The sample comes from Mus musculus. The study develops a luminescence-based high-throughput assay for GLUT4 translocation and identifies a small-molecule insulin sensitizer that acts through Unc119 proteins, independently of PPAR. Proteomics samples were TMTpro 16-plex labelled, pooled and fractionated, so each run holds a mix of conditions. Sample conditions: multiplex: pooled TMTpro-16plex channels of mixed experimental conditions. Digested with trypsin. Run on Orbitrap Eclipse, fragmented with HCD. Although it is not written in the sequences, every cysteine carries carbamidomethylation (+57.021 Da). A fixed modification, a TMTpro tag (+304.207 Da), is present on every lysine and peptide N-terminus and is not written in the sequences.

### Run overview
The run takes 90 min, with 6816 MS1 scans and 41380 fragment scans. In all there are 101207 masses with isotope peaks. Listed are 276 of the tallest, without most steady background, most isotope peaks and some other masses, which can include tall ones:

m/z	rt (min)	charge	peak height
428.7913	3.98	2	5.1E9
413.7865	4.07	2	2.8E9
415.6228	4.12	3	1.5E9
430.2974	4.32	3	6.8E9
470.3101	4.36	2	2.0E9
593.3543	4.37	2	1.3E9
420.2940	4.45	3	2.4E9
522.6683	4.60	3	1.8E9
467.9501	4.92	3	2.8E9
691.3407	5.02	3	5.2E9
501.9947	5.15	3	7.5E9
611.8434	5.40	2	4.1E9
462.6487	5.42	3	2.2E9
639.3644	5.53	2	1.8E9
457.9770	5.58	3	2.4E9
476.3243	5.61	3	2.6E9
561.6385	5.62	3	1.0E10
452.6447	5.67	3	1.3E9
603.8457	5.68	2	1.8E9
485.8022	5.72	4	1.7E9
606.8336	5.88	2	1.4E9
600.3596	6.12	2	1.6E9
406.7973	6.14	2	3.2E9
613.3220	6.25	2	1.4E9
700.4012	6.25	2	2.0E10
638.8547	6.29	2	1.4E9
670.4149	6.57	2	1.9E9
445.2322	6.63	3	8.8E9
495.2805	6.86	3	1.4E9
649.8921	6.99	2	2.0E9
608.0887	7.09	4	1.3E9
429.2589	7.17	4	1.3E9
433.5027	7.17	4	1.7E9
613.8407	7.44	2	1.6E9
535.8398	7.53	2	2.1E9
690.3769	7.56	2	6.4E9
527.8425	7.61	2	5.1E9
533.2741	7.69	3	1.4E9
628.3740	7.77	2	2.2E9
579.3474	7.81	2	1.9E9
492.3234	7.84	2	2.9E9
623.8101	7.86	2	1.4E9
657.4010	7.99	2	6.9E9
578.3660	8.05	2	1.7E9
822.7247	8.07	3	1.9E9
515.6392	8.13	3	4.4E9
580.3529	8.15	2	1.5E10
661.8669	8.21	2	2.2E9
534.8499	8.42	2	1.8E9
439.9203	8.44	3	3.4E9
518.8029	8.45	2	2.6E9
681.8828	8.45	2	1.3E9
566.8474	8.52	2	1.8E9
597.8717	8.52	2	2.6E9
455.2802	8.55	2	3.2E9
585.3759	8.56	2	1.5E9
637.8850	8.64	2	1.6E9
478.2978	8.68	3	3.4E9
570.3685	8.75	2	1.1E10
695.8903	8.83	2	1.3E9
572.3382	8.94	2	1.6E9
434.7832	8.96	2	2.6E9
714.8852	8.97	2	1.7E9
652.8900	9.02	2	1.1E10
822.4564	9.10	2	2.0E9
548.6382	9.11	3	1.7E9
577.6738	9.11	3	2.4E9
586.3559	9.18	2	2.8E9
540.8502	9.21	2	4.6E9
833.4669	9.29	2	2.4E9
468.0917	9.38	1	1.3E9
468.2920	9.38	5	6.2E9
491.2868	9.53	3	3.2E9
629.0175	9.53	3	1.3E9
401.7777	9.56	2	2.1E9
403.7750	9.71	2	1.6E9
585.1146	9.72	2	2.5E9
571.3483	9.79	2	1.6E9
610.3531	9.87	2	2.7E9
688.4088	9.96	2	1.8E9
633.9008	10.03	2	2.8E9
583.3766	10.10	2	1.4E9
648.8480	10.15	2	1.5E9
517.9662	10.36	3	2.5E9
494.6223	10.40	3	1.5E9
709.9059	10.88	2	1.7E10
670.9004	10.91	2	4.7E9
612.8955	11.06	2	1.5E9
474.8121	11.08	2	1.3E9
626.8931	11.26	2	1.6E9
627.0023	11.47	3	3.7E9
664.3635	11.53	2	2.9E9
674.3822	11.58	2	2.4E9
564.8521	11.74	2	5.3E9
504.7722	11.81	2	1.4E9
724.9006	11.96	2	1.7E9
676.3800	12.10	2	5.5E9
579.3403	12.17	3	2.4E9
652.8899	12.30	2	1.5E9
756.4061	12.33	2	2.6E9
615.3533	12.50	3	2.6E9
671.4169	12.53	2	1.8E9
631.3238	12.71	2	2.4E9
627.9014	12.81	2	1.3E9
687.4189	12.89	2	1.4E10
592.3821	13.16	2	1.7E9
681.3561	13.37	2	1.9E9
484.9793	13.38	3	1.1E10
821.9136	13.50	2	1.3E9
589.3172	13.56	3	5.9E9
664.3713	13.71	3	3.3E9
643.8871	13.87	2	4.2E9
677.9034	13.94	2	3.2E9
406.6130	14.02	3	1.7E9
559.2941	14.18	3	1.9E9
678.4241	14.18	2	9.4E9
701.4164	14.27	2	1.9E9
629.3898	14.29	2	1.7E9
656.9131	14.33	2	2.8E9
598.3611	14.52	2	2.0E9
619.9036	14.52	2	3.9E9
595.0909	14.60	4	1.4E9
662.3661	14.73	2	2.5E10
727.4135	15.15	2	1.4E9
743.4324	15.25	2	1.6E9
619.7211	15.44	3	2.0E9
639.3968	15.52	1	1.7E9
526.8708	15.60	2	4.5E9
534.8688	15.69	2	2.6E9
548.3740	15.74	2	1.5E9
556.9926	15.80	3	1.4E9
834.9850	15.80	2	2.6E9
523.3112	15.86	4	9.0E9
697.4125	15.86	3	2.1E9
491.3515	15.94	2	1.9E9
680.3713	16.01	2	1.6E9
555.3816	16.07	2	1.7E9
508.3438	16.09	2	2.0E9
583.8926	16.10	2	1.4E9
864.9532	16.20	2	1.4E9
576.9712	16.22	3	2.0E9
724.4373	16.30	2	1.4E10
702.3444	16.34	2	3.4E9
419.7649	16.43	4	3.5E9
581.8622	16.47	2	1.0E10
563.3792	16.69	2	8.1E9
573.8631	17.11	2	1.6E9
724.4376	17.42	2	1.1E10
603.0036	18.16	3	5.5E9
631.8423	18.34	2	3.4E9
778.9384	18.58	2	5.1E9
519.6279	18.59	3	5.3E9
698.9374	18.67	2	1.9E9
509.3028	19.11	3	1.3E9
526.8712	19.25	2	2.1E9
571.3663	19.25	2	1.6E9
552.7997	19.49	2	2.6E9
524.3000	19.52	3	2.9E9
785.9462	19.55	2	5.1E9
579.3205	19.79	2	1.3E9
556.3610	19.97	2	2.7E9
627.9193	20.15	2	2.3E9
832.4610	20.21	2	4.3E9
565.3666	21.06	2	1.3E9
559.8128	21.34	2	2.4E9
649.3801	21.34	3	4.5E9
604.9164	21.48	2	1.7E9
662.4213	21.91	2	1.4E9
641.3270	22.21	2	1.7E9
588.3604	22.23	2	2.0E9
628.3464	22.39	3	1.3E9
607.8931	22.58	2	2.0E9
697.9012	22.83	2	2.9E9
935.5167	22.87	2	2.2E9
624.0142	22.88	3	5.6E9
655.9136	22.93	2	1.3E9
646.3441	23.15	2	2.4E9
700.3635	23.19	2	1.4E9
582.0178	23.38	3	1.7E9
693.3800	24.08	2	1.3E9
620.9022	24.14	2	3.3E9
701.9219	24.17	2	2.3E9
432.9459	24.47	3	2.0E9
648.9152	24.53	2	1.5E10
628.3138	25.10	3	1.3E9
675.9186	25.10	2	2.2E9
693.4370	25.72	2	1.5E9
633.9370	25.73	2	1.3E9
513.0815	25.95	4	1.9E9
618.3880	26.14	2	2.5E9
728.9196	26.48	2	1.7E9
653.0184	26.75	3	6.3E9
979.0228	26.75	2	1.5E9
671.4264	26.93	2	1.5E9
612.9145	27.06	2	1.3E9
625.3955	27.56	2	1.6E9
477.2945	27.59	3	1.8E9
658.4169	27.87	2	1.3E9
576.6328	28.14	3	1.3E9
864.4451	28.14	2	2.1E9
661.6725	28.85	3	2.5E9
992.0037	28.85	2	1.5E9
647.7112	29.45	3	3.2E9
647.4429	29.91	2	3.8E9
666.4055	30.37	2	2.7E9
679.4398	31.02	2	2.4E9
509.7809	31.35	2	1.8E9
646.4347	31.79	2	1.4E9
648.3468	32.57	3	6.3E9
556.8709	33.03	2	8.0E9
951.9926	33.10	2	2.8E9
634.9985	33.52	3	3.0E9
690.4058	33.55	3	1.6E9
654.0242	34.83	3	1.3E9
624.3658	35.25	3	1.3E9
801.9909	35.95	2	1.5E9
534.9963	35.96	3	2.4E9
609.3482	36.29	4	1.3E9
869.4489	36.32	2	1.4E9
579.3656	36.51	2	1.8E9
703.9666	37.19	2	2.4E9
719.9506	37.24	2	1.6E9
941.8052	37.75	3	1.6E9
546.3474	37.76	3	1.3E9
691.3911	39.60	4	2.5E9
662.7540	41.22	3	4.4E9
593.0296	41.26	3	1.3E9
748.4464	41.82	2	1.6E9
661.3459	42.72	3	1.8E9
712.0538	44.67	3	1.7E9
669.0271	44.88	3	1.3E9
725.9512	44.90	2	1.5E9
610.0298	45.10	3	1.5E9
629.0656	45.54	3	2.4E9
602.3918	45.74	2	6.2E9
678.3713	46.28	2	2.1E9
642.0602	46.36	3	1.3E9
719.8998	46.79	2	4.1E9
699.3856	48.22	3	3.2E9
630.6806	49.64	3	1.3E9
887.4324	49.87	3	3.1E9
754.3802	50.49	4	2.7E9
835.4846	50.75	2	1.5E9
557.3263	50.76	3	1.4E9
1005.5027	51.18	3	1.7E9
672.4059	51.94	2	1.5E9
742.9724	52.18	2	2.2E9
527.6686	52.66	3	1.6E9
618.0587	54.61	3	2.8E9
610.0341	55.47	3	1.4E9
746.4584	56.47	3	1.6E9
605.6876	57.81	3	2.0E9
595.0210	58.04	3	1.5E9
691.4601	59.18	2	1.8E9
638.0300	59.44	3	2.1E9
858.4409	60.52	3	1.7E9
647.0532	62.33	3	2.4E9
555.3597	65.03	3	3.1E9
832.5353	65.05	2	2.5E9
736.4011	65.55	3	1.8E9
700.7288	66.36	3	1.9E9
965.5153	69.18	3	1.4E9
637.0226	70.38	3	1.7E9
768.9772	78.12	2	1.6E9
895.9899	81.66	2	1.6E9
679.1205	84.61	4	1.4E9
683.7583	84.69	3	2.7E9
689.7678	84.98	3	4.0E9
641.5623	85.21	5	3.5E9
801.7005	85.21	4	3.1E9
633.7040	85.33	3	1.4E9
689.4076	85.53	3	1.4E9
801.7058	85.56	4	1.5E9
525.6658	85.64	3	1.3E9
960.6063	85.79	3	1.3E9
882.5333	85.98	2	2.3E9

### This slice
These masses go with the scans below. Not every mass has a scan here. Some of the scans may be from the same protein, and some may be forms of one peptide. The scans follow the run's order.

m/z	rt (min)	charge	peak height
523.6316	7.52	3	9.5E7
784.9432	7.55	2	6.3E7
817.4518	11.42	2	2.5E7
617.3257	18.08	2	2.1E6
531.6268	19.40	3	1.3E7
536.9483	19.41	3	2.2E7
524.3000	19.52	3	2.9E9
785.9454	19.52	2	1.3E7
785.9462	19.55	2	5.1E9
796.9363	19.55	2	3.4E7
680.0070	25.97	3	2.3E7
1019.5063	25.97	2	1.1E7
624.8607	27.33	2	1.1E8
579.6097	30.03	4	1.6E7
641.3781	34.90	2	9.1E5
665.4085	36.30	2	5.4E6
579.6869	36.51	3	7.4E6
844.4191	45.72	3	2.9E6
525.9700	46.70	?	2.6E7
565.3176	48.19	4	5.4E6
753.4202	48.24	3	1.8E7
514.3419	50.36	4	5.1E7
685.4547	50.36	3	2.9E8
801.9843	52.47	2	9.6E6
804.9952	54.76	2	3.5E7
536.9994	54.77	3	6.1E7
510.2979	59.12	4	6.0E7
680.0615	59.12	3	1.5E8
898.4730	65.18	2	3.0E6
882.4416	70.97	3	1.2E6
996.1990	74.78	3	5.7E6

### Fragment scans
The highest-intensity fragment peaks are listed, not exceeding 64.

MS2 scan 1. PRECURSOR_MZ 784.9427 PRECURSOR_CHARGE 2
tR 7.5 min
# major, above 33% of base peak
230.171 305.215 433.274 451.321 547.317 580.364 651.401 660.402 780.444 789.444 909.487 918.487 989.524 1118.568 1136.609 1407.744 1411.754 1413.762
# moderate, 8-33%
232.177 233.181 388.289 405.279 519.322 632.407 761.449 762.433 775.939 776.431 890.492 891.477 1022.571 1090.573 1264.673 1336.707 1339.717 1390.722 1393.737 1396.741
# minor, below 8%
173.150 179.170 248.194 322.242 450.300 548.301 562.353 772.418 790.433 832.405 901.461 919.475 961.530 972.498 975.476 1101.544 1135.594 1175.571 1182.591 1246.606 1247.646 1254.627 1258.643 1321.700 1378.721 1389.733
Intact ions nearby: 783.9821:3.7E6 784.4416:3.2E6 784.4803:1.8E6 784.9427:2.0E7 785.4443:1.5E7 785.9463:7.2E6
Interpreted peaks:
918.487: b5
789.444: b4
433.274: b1
547.317: b2
451.321: y1
651.401: y3
1118.568: b7
660.402: b3
989.524: b6
780.444: y4
909.487: y5
580.364: y2
1136.609: y7
305.215: tag ion
632.407: a3
776.431: precursor-NH3²⁺
1022.571: y6
405.279: a1
890.492: a5
761.449: a4
775.939: precursor-H2O²⁺
762.433: y4-H2O
519.322: a2
891.477: y5-H2O
1090.573: a7
901.461: b5-NH3
961.530: a6
562.353: y2-H2O
772.418: b4-NH3
1101.544: b7-NH3
972.498: b6-NH3
Shortlist:
  QNLEEAEK, probability 0.99

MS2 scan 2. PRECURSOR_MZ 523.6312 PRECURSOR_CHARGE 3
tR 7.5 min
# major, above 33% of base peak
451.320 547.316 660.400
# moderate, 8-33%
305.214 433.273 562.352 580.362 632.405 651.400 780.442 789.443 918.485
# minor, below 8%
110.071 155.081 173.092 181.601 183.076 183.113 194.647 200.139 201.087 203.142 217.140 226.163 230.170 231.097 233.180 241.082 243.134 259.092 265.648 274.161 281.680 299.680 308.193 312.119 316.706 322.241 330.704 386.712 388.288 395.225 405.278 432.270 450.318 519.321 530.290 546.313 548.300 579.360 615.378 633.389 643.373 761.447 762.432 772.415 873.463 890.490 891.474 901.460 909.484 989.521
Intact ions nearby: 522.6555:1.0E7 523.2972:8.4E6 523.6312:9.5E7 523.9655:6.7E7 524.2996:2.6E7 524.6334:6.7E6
Same neutral mass as scan 1, in a different charge state and at about the same time. Recurring here: that scan's b4, b5, b6, y1, y2, y3, y4 and y5.
Interpreted peaks:
547.316: b2
451.320: y1
660.400: b3
580.362: y2
433.273: b1
789.443: b4
651.400: y3
780.442: y4
305.214: tag ion
632.405: a3
562.352: y2-H2O
918.485: b5
281.680: y2-H2O²⁺
259.092: EE internal
519.321: a2
762.432: y4-H2O
241.082: EE-H2O internal
909.484: y5
173.092: EA-CO internal
201.087: EA internal
761.447: a4
183.076: EA-H2O internal
243.134: LE internal
989.521: b6
530.290: b2-NH3
890.490: a5
772.415: b4-NH3
231.097: EE-CO internal
405.278: a1
891.474: y5-H2O
643.373: b3-NH3
226.163: y1²⁺
633.389: y3-H2O
901.460: b5-NH3
Shortlist:
  QNLEEAEK, probability 0.99

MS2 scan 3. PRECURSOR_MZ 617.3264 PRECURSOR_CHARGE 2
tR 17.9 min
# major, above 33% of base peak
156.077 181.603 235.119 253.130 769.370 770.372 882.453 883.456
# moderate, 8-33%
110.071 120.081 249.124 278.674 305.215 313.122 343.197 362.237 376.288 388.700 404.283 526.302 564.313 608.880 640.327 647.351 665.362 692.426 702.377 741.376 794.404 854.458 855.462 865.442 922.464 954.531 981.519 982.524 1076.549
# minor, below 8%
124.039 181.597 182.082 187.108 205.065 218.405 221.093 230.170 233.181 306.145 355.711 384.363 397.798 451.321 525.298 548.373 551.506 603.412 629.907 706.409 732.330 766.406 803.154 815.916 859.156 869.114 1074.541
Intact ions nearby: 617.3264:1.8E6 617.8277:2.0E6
Interpreted peaks:
253.130: y2
156.077: y1
235.119: y2-H2O
769.370: b4
882.453: b5
110.071: imm. H
640.327: b3
741.376: a4
854.458: a5
305.215: tag ion
362.237: b1
981.519: b6
525.298: b2
Shortlist:
  GYDELVPH, probability 0.99

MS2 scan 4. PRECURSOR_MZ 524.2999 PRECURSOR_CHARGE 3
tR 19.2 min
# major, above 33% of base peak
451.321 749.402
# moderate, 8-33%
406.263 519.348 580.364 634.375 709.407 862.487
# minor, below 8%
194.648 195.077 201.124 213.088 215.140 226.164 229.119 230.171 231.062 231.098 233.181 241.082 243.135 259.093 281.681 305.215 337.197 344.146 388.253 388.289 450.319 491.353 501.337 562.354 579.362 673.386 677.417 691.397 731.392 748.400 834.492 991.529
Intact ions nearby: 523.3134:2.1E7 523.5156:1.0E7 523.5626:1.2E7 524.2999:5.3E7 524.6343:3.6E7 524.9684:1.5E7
Interpreted peaks:
749.402: b4
451.321: y1
580.364: y2
634.375: b3
406.263: b1
709.407: y3
862.487: b5
519.348: b2
562.354: y2-H2O
691.397: y3-H2O
305.215: tag ion
281.681: y2-H2O²⁺
991.529: b6
231.062: DD internal
241.082: EE-H2O internal
834.492: a5
201.124: ID-CO internal
731.392: b4-H2O
226.164: y1²⁺
501.337: b2-H2O
491.353: a2
243.135: LE internal
344.146: IDD internal
229.119: ID internal
259.093: EE internal
215.140: LE-CO internal
231.098: EE-CO internal
Shortlist:
  TIDDLEEK, probability 0.99

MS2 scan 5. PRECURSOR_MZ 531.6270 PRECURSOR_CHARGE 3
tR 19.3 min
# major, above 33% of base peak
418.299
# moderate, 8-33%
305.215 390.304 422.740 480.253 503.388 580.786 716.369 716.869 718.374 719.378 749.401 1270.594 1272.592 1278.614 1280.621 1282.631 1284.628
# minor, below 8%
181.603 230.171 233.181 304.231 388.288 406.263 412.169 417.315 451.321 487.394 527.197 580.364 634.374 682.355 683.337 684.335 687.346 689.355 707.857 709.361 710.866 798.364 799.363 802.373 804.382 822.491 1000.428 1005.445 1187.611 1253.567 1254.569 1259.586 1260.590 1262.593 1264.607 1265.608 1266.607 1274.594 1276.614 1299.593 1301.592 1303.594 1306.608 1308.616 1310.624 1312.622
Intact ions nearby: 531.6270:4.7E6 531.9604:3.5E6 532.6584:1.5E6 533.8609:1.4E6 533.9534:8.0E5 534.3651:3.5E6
Interpreted peaks:
422.740: y4²⁺
305.215: tag ion
749.401: b4
480.253: y5²⁺
634.374: b3
451.321: y1
406.263: b1
580.364: y2
1187.611: y7
Shortlist:
  TIDDLEEK plus a sodium ion in place of a proton (+21.982 Da), site not determined, probability 0.40

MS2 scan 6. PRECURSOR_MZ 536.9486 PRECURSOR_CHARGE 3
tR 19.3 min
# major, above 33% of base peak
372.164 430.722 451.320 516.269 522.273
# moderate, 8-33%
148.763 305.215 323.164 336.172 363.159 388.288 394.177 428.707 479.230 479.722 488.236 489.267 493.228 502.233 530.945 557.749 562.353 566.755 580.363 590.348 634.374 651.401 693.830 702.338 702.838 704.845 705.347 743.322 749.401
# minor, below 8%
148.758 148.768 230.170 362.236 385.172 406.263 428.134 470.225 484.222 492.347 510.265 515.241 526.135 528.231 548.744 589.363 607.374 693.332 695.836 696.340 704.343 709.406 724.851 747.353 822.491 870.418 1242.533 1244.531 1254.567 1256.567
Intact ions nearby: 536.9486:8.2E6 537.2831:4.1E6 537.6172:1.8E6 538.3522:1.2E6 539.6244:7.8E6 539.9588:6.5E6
Compared with scan 4, the neutral mass is about 37.95 Da heavier. Recurring here: scan 4's b1, b3, b4, y1 and y2. Moved by the same mass: that scan's y3 to 747.353.
Interpreted peaks:
451.320: y1
430.722: y4²⁺
305.215: tag ion
580.363: y2
488.236: y5²⁺
479.722: y5-NH3²⁺
562.353: y2-H2O
530.945: precursor-H2O³⁺
479.230: y5-H2O²⁺
634.374: b3
749.401: b4
406.263: b1
747.353: y3
Shortlist:
  TIDDLEEK plus a calcium ion in place of two protons (+37.947 Da), site not determined, probability 0.60
  TIDDLEEK with a calcium ion in place of two protons (+37.947 Da); the site is not settled, probability 0.15
These differ by one swap of neighbours.

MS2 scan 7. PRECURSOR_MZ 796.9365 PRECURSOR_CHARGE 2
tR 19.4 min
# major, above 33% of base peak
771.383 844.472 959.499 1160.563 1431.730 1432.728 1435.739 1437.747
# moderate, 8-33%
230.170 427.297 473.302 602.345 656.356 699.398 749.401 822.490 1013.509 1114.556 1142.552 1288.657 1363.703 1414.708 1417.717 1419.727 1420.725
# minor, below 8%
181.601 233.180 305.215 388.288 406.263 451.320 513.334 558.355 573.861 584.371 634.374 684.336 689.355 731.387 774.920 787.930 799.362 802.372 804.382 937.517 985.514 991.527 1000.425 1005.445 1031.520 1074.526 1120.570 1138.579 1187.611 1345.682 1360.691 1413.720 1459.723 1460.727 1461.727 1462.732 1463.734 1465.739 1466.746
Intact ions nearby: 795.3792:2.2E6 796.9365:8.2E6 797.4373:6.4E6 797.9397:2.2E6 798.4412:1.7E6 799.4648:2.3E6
Against scan 4, this peptide measures about 21.98 Da heavier. Recurring here: that scan's b1, b3, b4 and y1. Moved by the same mass: scan 4's b6 to 1013.509, y3 to 731.387.
Interpreted peaks:
844.472: y4
959.499: y5
1142.552: b7
1013.509: b6
749.401: b4
1114.556: a7
787.930: precursor-H2O²⁺
634.374: b3
985.514: a6
305.215: tag ion
1187.611: y7
451.320: y1
406.263: b1
1074.526: y6
731.387: y3
Shortlist:
  TIDDLEEK, carrying a sodium ion in place of a proton (+21.982 Da) at an undetermined site, probability 0.90

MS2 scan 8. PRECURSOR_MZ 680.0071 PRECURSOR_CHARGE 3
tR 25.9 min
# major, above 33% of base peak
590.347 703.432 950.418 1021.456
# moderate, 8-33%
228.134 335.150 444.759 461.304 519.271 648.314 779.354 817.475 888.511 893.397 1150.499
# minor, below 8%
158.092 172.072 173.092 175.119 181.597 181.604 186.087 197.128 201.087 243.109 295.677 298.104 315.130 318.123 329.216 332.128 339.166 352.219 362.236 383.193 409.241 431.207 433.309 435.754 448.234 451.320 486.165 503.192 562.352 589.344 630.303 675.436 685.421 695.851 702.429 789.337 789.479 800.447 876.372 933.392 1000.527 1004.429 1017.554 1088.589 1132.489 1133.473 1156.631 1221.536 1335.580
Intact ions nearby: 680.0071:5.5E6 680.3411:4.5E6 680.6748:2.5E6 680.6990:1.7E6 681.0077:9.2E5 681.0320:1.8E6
Interpreted peaks:
590.347: b3
950.418: y8
703.432: b4
1021.456: y9
461.304: b2
817.475: b5
519.271: y4
648.314: y5
1150.499: y10
779.354: y6
893.397: y7
888.511: b6
335.150: y2
228.134: IN internal
175.119: y1
1221.536: y11
362.236: b1
448.234: y3
318.123: y2-NH3
1017.554: b7
933.392: y8-NH3
562.352: a3
1004.429: y9-NH3
675.436: a4
201.087: AE internal
433.309: a2
685.421: b4-H2O
158.092: y1-NH3
1335.580: y12
186.087: NA internal
1133.473: y10-NH3
1132.489: y10-H2O
1000.527: b7-NH3
876.372: y7-NH3
315.130: NAE internal
173.092: AE-CO internal
789.479: a5
431.207: y3-NH3
243.109: AGN internal
332.128: MEA internal
630.303: y5-H2O
800.447: b5-NH3
172.072: GN internal
1088.589: b8
Shortlist:
  GVEINAEAGNMEAICR, probability 0.99

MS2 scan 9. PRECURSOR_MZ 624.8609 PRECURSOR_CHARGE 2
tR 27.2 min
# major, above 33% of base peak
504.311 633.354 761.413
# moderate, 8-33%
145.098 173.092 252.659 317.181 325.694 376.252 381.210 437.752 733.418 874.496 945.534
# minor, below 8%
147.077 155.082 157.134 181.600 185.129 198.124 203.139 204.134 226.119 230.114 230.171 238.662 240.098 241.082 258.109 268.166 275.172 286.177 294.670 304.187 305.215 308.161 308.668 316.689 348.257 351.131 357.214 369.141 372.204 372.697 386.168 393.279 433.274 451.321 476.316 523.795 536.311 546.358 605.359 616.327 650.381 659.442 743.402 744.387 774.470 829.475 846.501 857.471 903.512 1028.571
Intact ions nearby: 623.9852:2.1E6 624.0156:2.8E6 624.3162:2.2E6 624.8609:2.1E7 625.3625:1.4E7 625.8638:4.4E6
Interpreted peaks:
761.413: b4
504.311: b2
633.354: b3
376.252: b1
874.496: b5
173.092: AT internal
733.418: a4
945.534: b6
145.098: AT-CO internal
203.139: y2
240.098: QE-H2O internal
258.109: QE internal
155.082: AT-H2O internal
605.359: a3
846.501: a5
616.327: b3-NH3
857.471: b5-NH3
1028.571: b7-H2O
305.215: tag ion
743.402: b4-H2O
357.214: y4-H2O
476.316: a2
744.387: b4-NH3
230.114: QE-CO internal
348.257: a1
304.187: y3
185.129: y2-H2O
386.168: QEQ internal
286.177: y3-H2O
Shortlist:
  AQEQLATAL, probability 0.99

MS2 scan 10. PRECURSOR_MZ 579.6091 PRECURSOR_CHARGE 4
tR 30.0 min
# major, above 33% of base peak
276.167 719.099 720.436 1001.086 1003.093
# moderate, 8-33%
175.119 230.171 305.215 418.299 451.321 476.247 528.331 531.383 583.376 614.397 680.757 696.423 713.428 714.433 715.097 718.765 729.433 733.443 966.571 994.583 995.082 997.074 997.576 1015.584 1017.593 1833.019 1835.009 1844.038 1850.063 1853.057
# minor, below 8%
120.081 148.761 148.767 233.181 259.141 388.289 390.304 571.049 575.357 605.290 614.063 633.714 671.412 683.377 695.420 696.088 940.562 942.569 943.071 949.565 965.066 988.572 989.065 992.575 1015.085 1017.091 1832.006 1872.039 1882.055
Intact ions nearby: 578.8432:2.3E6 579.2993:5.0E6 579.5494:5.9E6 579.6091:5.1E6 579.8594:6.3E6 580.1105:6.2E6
Interpreted peaks:
276.167: y2
680.757: b10³⁺
476.247: y4
733.443: b4
418.299: b1
175.119: y1
714.433: b11³⁺
528.331: y8³⁺
305.215: tag ion
614.397: b8³⁺ 13C
531.383: b2
583.376: b5²⁺
605.290: y5
949.565: y11²⁺
614.063: b8³⁺
259.141: y2-NH3
571.049: b7³⁺
940.562: y11-H2O²⁺
390.304: a1
575.357: precursor-NH3⁴⁺
Shortlist:
  LLSDKLKEAETR, probability 0.99

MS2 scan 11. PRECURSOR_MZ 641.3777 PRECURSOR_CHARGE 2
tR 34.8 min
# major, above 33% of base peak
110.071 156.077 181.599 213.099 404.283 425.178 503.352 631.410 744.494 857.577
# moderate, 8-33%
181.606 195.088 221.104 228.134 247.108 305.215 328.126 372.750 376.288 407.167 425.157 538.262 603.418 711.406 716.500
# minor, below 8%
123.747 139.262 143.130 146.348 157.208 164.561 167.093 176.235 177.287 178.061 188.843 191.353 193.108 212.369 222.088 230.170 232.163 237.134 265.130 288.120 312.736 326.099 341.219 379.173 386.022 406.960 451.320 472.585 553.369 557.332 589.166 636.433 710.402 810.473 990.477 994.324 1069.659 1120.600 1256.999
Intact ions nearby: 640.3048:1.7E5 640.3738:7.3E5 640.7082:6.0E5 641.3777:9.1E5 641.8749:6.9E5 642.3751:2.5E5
Interpreted peaks:
744.494: b4
631.410: b3
425.178: y4
156.077: y1
213.099: y2
404.283: b1
503.352: b2
857.577: b5
110.071: imm. H
407.167: y4-H2O
328.126: y3
376.288: a1
716.500: a4
538.262: y5
228.134: VQ internal
195.088: y2-H2O
305.215: tag ion
603.418: a3
341.219: VQL internal
1069.659: b7
Shortlist:
  VVQLLPDGH, probability 0.99

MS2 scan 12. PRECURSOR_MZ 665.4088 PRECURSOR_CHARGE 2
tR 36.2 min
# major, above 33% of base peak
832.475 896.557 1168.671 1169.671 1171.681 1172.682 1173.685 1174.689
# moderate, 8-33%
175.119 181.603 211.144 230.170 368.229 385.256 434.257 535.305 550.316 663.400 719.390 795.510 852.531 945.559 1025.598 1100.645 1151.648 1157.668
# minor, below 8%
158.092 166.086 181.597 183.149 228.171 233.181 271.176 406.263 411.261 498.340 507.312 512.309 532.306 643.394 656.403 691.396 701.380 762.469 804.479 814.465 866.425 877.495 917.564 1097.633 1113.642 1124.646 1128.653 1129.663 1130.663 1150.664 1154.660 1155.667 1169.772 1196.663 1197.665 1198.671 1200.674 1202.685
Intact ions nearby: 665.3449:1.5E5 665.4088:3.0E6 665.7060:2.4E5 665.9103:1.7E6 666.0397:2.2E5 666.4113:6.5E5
Interpreted peaks:
832.475: b5
896.557: y8
945.559: b6
368.229: y3-NH3
385.256: y3
175.119: y1
795.510: y7
535.305: b2
434.257: b1
719.390: b4
701.380: b4-H2O
804.479: a5
498.340: y4
656.403: precursor-H2O²⁺
411.261: PSLL internal
158.092: y1-NH3
814.465: b5-H2O
691.396: a4
271.176: y2-NH3
917.564: a6
507.312: a2
406.263: a1
Shortlist:
  ETPSLLPLR, probability 0.99

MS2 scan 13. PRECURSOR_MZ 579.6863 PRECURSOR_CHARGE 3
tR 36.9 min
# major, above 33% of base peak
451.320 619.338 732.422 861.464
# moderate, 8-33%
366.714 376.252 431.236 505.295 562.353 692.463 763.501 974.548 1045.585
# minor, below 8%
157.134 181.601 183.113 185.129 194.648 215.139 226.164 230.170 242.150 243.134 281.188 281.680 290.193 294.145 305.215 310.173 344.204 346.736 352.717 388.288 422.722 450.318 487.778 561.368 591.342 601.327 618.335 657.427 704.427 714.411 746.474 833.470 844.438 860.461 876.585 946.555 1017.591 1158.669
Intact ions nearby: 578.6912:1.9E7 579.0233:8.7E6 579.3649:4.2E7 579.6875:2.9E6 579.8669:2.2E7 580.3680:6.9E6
Interpreted peaks:
861.464: b5
619.338: b3
451.320: y1
732.422: b4
562.353: y2-NH3
692.463: y3
1045.585: b7
974.548: b6
763.501: y4
505.295: b2
376.252: b1
561.368: y2-H2O
281.680: y2-NH3²⁺
305.215: tag ion
833.470: a5
704.427: a4
157.134: LA-CO internal
243.134: LE internal
876.585: y5
290.193: y2²⁺
185.129: LA internal
844.438: b5-NH3
215.139: LE-CO internal
946.555: a6
746.474: y4-NH3
601.327: b3-H2O
591.342: a3
714.411: b4-H2O
242.150: IQ internal
226.164: y1²⁺
1158.669: b8
1017.591: a7
346.736: y3²⁺
Shortlist:
  AENLELAIQK, probability 0.99

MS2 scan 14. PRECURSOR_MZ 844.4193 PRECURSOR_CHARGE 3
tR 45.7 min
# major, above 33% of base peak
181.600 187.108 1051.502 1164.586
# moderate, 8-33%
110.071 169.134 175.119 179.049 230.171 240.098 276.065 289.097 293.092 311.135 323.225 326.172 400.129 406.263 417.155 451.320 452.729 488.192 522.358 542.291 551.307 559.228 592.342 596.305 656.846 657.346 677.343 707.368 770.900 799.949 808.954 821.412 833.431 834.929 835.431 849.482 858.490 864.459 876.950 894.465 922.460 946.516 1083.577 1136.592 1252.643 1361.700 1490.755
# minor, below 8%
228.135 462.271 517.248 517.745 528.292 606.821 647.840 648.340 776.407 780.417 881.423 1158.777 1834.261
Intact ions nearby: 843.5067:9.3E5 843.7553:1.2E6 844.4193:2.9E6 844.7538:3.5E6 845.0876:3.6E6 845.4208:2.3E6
Interpreted peaks:
770.900: b11²⁺
946.516: b6
110.071: imm. H
179.049: y1
406.263: a1
657.346: b9²⁺ 13C
293.092: y2
656.846: b9²⁺
677.343: b3
276.065: y2-NH3
834.929: b12²⁺
1083.577: b7
833.431: b5
542.291: b7²⁺
648.340: b9-H2O²⁺ 13C
647.840: b9-H2O²⁺
776.407: b4
Shortlist:
  EENVGLHQTLDQTLNELNC, probability 0.99

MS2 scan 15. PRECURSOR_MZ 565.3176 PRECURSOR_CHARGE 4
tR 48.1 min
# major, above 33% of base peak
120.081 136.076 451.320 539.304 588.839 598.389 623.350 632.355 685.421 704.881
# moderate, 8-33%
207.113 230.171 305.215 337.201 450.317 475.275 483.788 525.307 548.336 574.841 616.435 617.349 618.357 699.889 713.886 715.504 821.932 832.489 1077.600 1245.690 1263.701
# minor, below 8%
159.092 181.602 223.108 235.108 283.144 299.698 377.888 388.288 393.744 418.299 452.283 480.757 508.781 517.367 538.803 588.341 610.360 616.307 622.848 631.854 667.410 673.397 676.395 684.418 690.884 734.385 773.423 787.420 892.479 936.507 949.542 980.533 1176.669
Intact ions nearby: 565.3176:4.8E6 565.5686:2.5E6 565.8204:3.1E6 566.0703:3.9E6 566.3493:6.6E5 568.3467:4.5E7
Interpreted peaks:
623.350: b8-H2O²⁺
451.320: y1
632.355: b8²⁺
120.081: imm. F
539.304: b6²⁺
685.421: y3
136.076: imm. Y
588.839: b7²⁺
704.881: b9-H2O²⁺
598.389: y2
713.886: b9²⁺
475.275: b5²⁺
207.113: FS-CO internal
337.201: b3²⁺
1263.701: b8
1077.600: b6
821.932: b11-H2O²⁺
1245.690: b8-H2O
305.215: tag ion
832.489: y4
393.744: b4²⁺
787.420: b10²⁺
299.698: y2²⁺
235.108: FS internal
949.542: b5
667.410: y3-H2O
673.397: b3
1176.669: b7
Shortlist:
  RPDIYQVSYFSFK, probability 0.99

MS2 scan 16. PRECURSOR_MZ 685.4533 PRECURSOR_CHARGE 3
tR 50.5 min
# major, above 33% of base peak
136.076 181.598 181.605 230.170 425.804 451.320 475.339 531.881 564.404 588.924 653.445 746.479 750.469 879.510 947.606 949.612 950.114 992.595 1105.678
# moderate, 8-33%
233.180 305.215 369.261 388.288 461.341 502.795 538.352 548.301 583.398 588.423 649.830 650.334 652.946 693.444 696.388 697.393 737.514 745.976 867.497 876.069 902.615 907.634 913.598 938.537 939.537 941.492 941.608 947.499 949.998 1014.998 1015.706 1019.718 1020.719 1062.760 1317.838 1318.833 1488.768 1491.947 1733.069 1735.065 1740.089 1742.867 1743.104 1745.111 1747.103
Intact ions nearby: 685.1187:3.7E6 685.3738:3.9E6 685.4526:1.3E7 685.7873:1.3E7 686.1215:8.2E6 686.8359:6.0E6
Interpreted peaks:
451.320: y1
475.339: b3²⁺
531.881: b4²⁺
750.469: y4
425.804: b2²⁺
992.595: y6
879.510: y5
1105.678: y7
564.404: y2
588.423: b5²⁺
305.215: tag ion
369.261: b1²⁺
745.976: b8²⁺
693.444: y3
1062.760: b4
1318.833: y9 13C
1317.838: y9
652.946: b6²⁺
737.514: b1
Shortlist:
  KLVILEGELK, probability 0.99

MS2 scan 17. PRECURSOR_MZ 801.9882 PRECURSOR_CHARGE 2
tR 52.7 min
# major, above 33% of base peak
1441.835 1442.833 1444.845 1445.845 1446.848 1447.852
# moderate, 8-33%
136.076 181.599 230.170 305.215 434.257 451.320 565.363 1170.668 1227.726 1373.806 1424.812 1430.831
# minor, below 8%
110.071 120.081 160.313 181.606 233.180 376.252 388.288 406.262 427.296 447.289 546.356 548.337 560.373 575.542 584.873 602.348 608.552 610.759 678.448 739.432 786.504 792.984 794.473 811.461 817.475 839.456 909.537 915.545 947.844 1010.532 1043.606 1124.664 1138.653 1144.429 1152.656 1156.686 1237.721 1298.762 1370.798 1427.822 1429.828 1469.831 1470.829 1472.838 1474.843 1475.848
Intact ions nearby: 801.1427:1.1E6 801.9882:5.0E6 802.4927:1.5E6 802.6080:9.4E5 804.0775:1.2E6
Interpreted peaks:
451.320: y1
305.215: tag ion
1227.726: y8
376.252: b1
792.984: precursor-H2O²⁺
839.456: b5
1124.664: a8
1152.656: b8
811.461: a5
1156.686: y7
447.289: b2
915.545: y5
1043.606: y6
560.373: b3
Shortlist:
  AALQELLSK + a sodium ion in place of a proton (+21.982 Da) (site open), probability 0.40

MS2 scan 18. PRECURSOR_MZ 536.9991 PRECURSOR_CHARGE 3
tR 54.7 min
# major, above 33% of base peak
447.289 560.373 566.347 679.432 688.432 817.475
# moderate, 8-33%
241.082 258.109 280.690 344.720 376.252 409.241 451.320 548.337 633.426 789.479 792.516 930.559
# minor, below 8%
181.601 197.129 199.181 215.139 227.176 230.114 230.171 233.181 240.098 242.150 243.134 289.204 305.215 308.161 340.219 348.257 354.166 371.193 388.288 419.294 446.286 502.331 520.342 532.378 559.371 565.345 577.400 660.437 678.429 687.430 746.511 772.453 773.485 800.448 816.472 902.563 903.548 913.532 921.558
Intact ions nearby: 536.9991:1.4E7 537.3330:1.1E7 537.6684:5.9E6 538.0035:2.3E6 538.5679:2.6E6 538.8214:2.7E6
Interpreted peaks:
817.475: b5
560.373: b3
447.289: b2
566.347: y2
679.432: y3
688.432: b4
548.337: y2-H2O
451.320: y1
376.252: b1
930.559: b6
258.109: QE internal
792.516: y4
789.479: a5
532.378: a3
800.448: b5-NH3
921.558: y5
305.215: tag ion
199.181: LL-CO internal
242.150: LQ internal
660.437: a4
215.139: EL-CO internal
419.294: a2
371.193: LQE internal
240.098: QE-H2O internal
902.563: a6
913.532: b6-NH3
348.257: a1
243.134: EL internal
903.548: y5-H2O
230.114: QE-CO internal
340.219: y3²⁺
227.176: LL internal
Shortlist:
  AALQELLS[+27.9949]K, probability 0.90

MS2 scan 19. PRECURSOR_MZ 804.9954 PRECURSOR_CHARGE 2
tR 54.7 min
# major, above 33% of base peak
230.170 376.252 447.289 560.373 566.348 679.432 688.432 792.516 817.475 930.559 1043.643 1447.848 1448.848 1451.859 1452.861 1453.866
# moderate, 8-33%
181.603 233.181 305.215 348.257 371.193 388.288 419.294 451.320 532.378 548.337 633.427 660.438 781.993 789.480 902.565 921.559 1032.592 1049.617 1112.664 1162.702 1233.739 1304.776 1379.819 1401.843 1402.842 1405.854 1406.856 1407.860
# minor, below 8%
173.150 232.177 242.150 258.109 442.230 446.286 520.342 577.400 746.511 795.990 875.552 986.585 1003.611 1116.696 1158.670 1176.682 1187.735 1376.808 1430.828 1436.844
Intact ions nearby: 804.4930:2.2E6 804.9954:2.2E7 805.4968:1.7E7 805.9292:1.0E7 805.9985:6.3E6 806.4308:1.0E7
Same neutral mass as scan 18, at another charge and at about the same time. The peaks in common include that scan's b4, b5, b6, y1, y2, y3, y4 and y5.
Interpreted peaks:
817.475: b5
376.252: b1
447.289: b2
930.559: b6
560.373: b3
688.432: b4
679.432: y3
792.516: y4
566.348: y2
1043.643: b7
305.215: tag ion
921.559: y5
1049.617: y6
451.320: y1
348.257: a1
1233.739: y8
1162.702: y7
789.480: a5
548.337: y2-H2O
532.378: a3
902.565: a6
1032.592: y6-NH3
660.438: a4
419.294: a2
371.193: LQE internal
1158.670: b8
442.230: ALQE internal
258.109: QE internal
242.150: LQ internal
795.990: precursor-H2O²⁺
Shortlist:
  AALQELLS[+27.9949]K, probability 0.90

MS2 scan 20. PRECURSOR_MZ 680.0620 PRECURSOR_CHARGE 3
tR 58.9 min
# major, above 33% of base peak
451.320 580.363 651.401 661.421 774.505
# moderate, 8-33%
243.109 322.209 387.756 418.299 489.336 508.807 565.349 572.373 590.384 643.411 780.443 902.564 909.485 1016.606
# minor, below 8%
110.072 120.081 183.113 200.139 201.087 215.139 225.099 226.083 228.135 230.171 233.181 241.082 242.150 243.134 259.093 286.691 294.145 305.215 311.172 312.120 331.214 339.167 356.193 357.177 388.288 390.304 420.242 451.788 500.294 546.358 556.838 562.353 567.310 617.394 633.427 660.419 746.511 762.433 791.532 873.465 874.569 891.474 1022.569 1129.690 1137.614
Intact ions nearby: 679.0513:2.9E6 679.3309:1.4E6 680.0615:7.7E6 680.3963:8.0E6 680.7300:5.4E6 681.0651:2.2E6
Against scan 2, this peptide measures about 469.29 Da heavier. Shared peaks include that scan's y1, y2, y3, y4 and y5. Moved by the same mass: scan 2's b1 to 902.564 (b6 here), b2 to 1016.606 (b7 here), b3 to 1129.690 (b8 here).
Interpreted peaks:
661.421: b4
774.505: b5
451.320: y1
580.363: y2
651.401: y3
590.384: b3
780.443: y4
909.485: y5
902.564: b6
489.336: b2
418.299: b1
572.373: b3-H2O
643.411: b4-H2O
1016.606: b7
243.109: QN internal
242.150: LQ internal
305.215: tag ion
891.474: y5-H2O
562.353: y2-H2O
762.433: y4-H2O
339.167: NLE-H2O internal
200.139: NL-CO internal
356.193: LQN internal
633.427: a4
228.135: NL internal
746.511: a5
259.093: EE internal
243.134: LE internal
390.304: a1
357.177: NLE internal
241.082: EE-H2O internal
1022.569: y6
1129.690: b8
215.139: LE-CO internal
201.087: EA internal
874.569: a6
Shortlist:
  LATALQNLEEAEK, probability 0.99

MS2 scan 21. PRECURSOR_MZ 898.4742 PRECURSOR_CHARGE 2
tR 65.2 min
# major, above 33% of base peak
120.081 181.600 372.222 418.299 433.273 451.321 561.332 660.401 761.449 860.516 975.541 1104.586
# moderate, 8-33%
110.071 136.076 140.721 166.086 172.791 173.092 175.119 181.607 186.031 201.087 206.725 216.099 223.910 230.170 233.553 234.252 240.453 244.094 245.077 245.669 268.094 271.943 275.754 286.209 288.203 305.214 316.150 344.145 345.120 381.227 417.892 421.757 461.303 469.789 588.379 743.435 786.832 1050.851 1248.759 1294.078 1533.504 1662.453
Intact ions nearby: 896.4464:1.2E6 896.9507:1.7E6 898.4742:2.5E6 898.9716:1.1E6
Interpreted peaks:
1104.586: b7
660.401: b3
561.332: b2
761.449: b4
120.081: imm. F
860.516: b5
975.541: b6
433.273: b1
245.077: DE internal
166.086: y1
743.435: b4-H2O
305.214: tag ion
316.150: TVD internal
201.087: AE internal
344.145: VDE internal
173.092: AE-CO internal
244.094: EGG internal
Shortlist:
  QQVTVDEVLAEGGF, probability 0.99

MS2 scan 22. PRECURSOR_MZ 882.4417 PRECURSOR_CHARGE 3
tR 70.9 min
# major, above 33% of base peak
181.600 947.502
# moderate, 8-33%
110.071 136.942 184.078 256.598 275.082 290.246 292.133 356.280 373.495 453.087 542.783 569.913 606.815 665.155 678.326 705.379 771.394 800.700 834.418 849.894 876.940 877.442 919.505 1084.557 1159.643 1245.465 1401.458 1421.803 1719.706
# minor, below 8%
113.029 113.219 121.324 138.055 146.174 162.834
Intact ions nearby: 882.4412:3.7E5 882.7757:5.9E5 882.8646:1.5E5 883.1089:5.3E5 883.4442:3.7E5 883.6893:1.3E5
Interpreted peaks:
947.502: b6
877.442: b13-NH3²⁺
771.394: b11²⁺
678.326: b3
834.418: b5
110.071: imm. H
876.940: b13-H2O²⁺
1084.557: b7
542.783: b7²⁺
292.133: y2
606.815: b8²⁺
919.505: a6
275.082: NC internal
Shortlist:
  EEN[+0.9840]VGLHQTLDQTLNELNCI, probability 0.85

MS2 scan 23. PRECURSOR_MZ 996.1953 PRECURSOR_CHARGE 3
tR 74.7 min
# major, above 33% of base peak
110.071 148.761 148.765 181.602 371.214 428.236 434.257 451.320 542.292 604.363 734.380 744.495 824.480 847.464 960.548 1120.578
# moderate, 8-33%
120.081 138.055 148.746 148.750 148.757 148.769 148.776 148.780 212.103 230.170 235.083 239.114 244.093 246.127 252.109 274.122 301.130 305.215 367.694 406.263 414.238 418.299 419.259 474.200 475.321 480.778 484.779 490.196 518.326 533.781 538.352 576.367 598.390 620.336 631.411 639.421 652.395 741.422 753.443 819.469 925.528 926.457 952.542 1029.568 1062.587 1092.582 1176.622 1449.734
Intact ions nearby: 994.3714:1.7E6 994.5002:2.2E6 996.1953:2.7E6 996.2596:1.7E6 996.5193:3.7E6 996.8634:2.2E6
Interpreted peaks:
734.380: b3
847.464: b4
960.548: b5
110.071: imm. H
434.257: b1
451.320: y1
824.480: y5
1120.578: b6
925.528: y6
305.215: tag ion
538.352: y2
753.443: y4
819.469: a4
620.336: b2
652.395: y3
252.109: NH internal
1449.734: b9
490.196: CITD internal
246.127: LC-CO internal
239.114: HT internal
406.263: a1
274.122: LC internal
1062.587: y7
301.130: WN internal
1092.582: a6
1176.622: y8
Shortlist:
  EWNILCITDVVYNHTATNSK, probability 0.99

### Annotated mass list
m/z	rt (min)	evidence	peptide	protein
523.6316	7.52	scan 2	QNLEEAEK	Tpm4
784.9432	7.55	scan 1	QNLEEAEK	Tpm4
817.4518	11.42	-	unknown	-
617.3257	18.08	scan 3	GYDELVPH	Agl
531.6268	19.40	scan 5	TIDDLEEK, carrying a sodium ion in place of a proton (+21.982 Da) at an undetermined site (only a guess)	Tpm4, if the peptide is right
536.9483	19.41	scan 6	TIDDLEEK with a calcium ion in place of two protons (+37.947 Da); the site is not settled (uncertain)	Tpm4, if the peptide is right
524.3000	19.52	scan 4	TIDDLEEK	Tpm4
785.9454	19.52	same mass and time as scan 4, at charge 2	TIDDLEEK	Tpm4
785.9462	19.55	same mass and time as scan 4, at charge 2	TIDDLEEK	Tpm4
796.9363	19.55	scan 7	TIDDLEEK and a sodium ion in place of a proton (+21.982 Da), position not fixed by the fragments	Tpm4
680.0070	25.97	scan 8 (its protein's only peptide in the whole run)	GVEINAEAGNMEAICR	Sgcd (rests on one peptide)
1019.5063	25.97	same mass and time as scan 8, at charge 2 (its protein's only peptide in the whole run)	GVEINAEAGNMEAICR	Sgcd (rests on one peptide)
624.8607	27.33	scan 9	AQEQLATAL	Tpm4
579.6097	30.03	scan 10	LLSDKLKEAETR	Tpm4
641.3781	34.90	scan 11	VVQLLPDGH	Pald1
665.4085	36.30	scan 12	ETPSLLPLR	Pald1
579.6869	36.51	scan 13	AENLELAIQK	Pald1
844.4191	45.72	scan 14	EENVGLHQTLDQTLNELNC	Tpm4
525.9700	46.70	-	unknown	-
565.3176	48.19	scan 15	RPDIYQVSYFSFK	Aak1
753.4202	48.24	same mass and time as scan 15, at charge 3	RPDIYQVSYFSFK	Aak1
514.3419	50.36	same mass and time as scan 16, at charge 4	KLVILEGELK	Tpm4
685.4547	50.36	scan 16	KLVILEGELK	Tpm4
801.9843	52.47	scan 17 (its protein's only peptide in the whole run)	AALQELLSK and a sodium ion in place of a proton (+21.982 Da), position not fixed by the fragments (only a guess)	Rps25, if the peptide is right (rests on one peptide)
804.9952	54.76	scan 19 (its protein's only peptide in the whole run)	AALQELLS[+27.9949]K	Rps25 (rests on one peptide)
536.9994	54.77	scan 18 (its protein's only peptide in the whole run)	AALQELLS[+27.9949]K	Rps25 (rests on one peptide)
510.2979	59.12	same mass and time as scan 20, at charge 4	LATALQNLEEAEK	Tpm4
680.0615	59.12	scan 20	LATALQNLEEAEK	Tpm4
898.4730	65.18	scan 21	QQVTVDEVLAEGGF	Aak1
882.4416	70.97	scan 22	EEN[+0.9840]VGLHQTLDQTLNELNCI	Tpm4
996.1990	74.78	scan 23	EWNILCITDVVYNHTATNSK	Agl

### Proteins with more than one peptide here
- Scans 1, 2, 4, 7, 9, 10, 14, 16, 20 and 22: 8 peptides of Tropomyosin alpha-4 chain (Tpm4, Q6IRU2). These scans cover residues 66-82, 132-141, 191-202, 216-223 and 229-248 of its 248 residues. Scans 5 and 6 may belong here too.
- Scans 3 and 23: 2 peptides of Glycogen debranching enzyme (Agl, F8VPN4). These scans cover residues 207-226 and 659-666 of its 1532 residues.
- Scans 11, 12 and 13: 3 peptides of Paladin (Pald1, P70261). These scans cover residues 204-213, 294-302 and 715-723 of its 859 residues.
- Scans 15 and 21: 2 peptides of AP2-associated protein kinase 1 (Aak1, Q3UHJ0). These scans cover residues 44-57 and 301-313 of its 959 residues.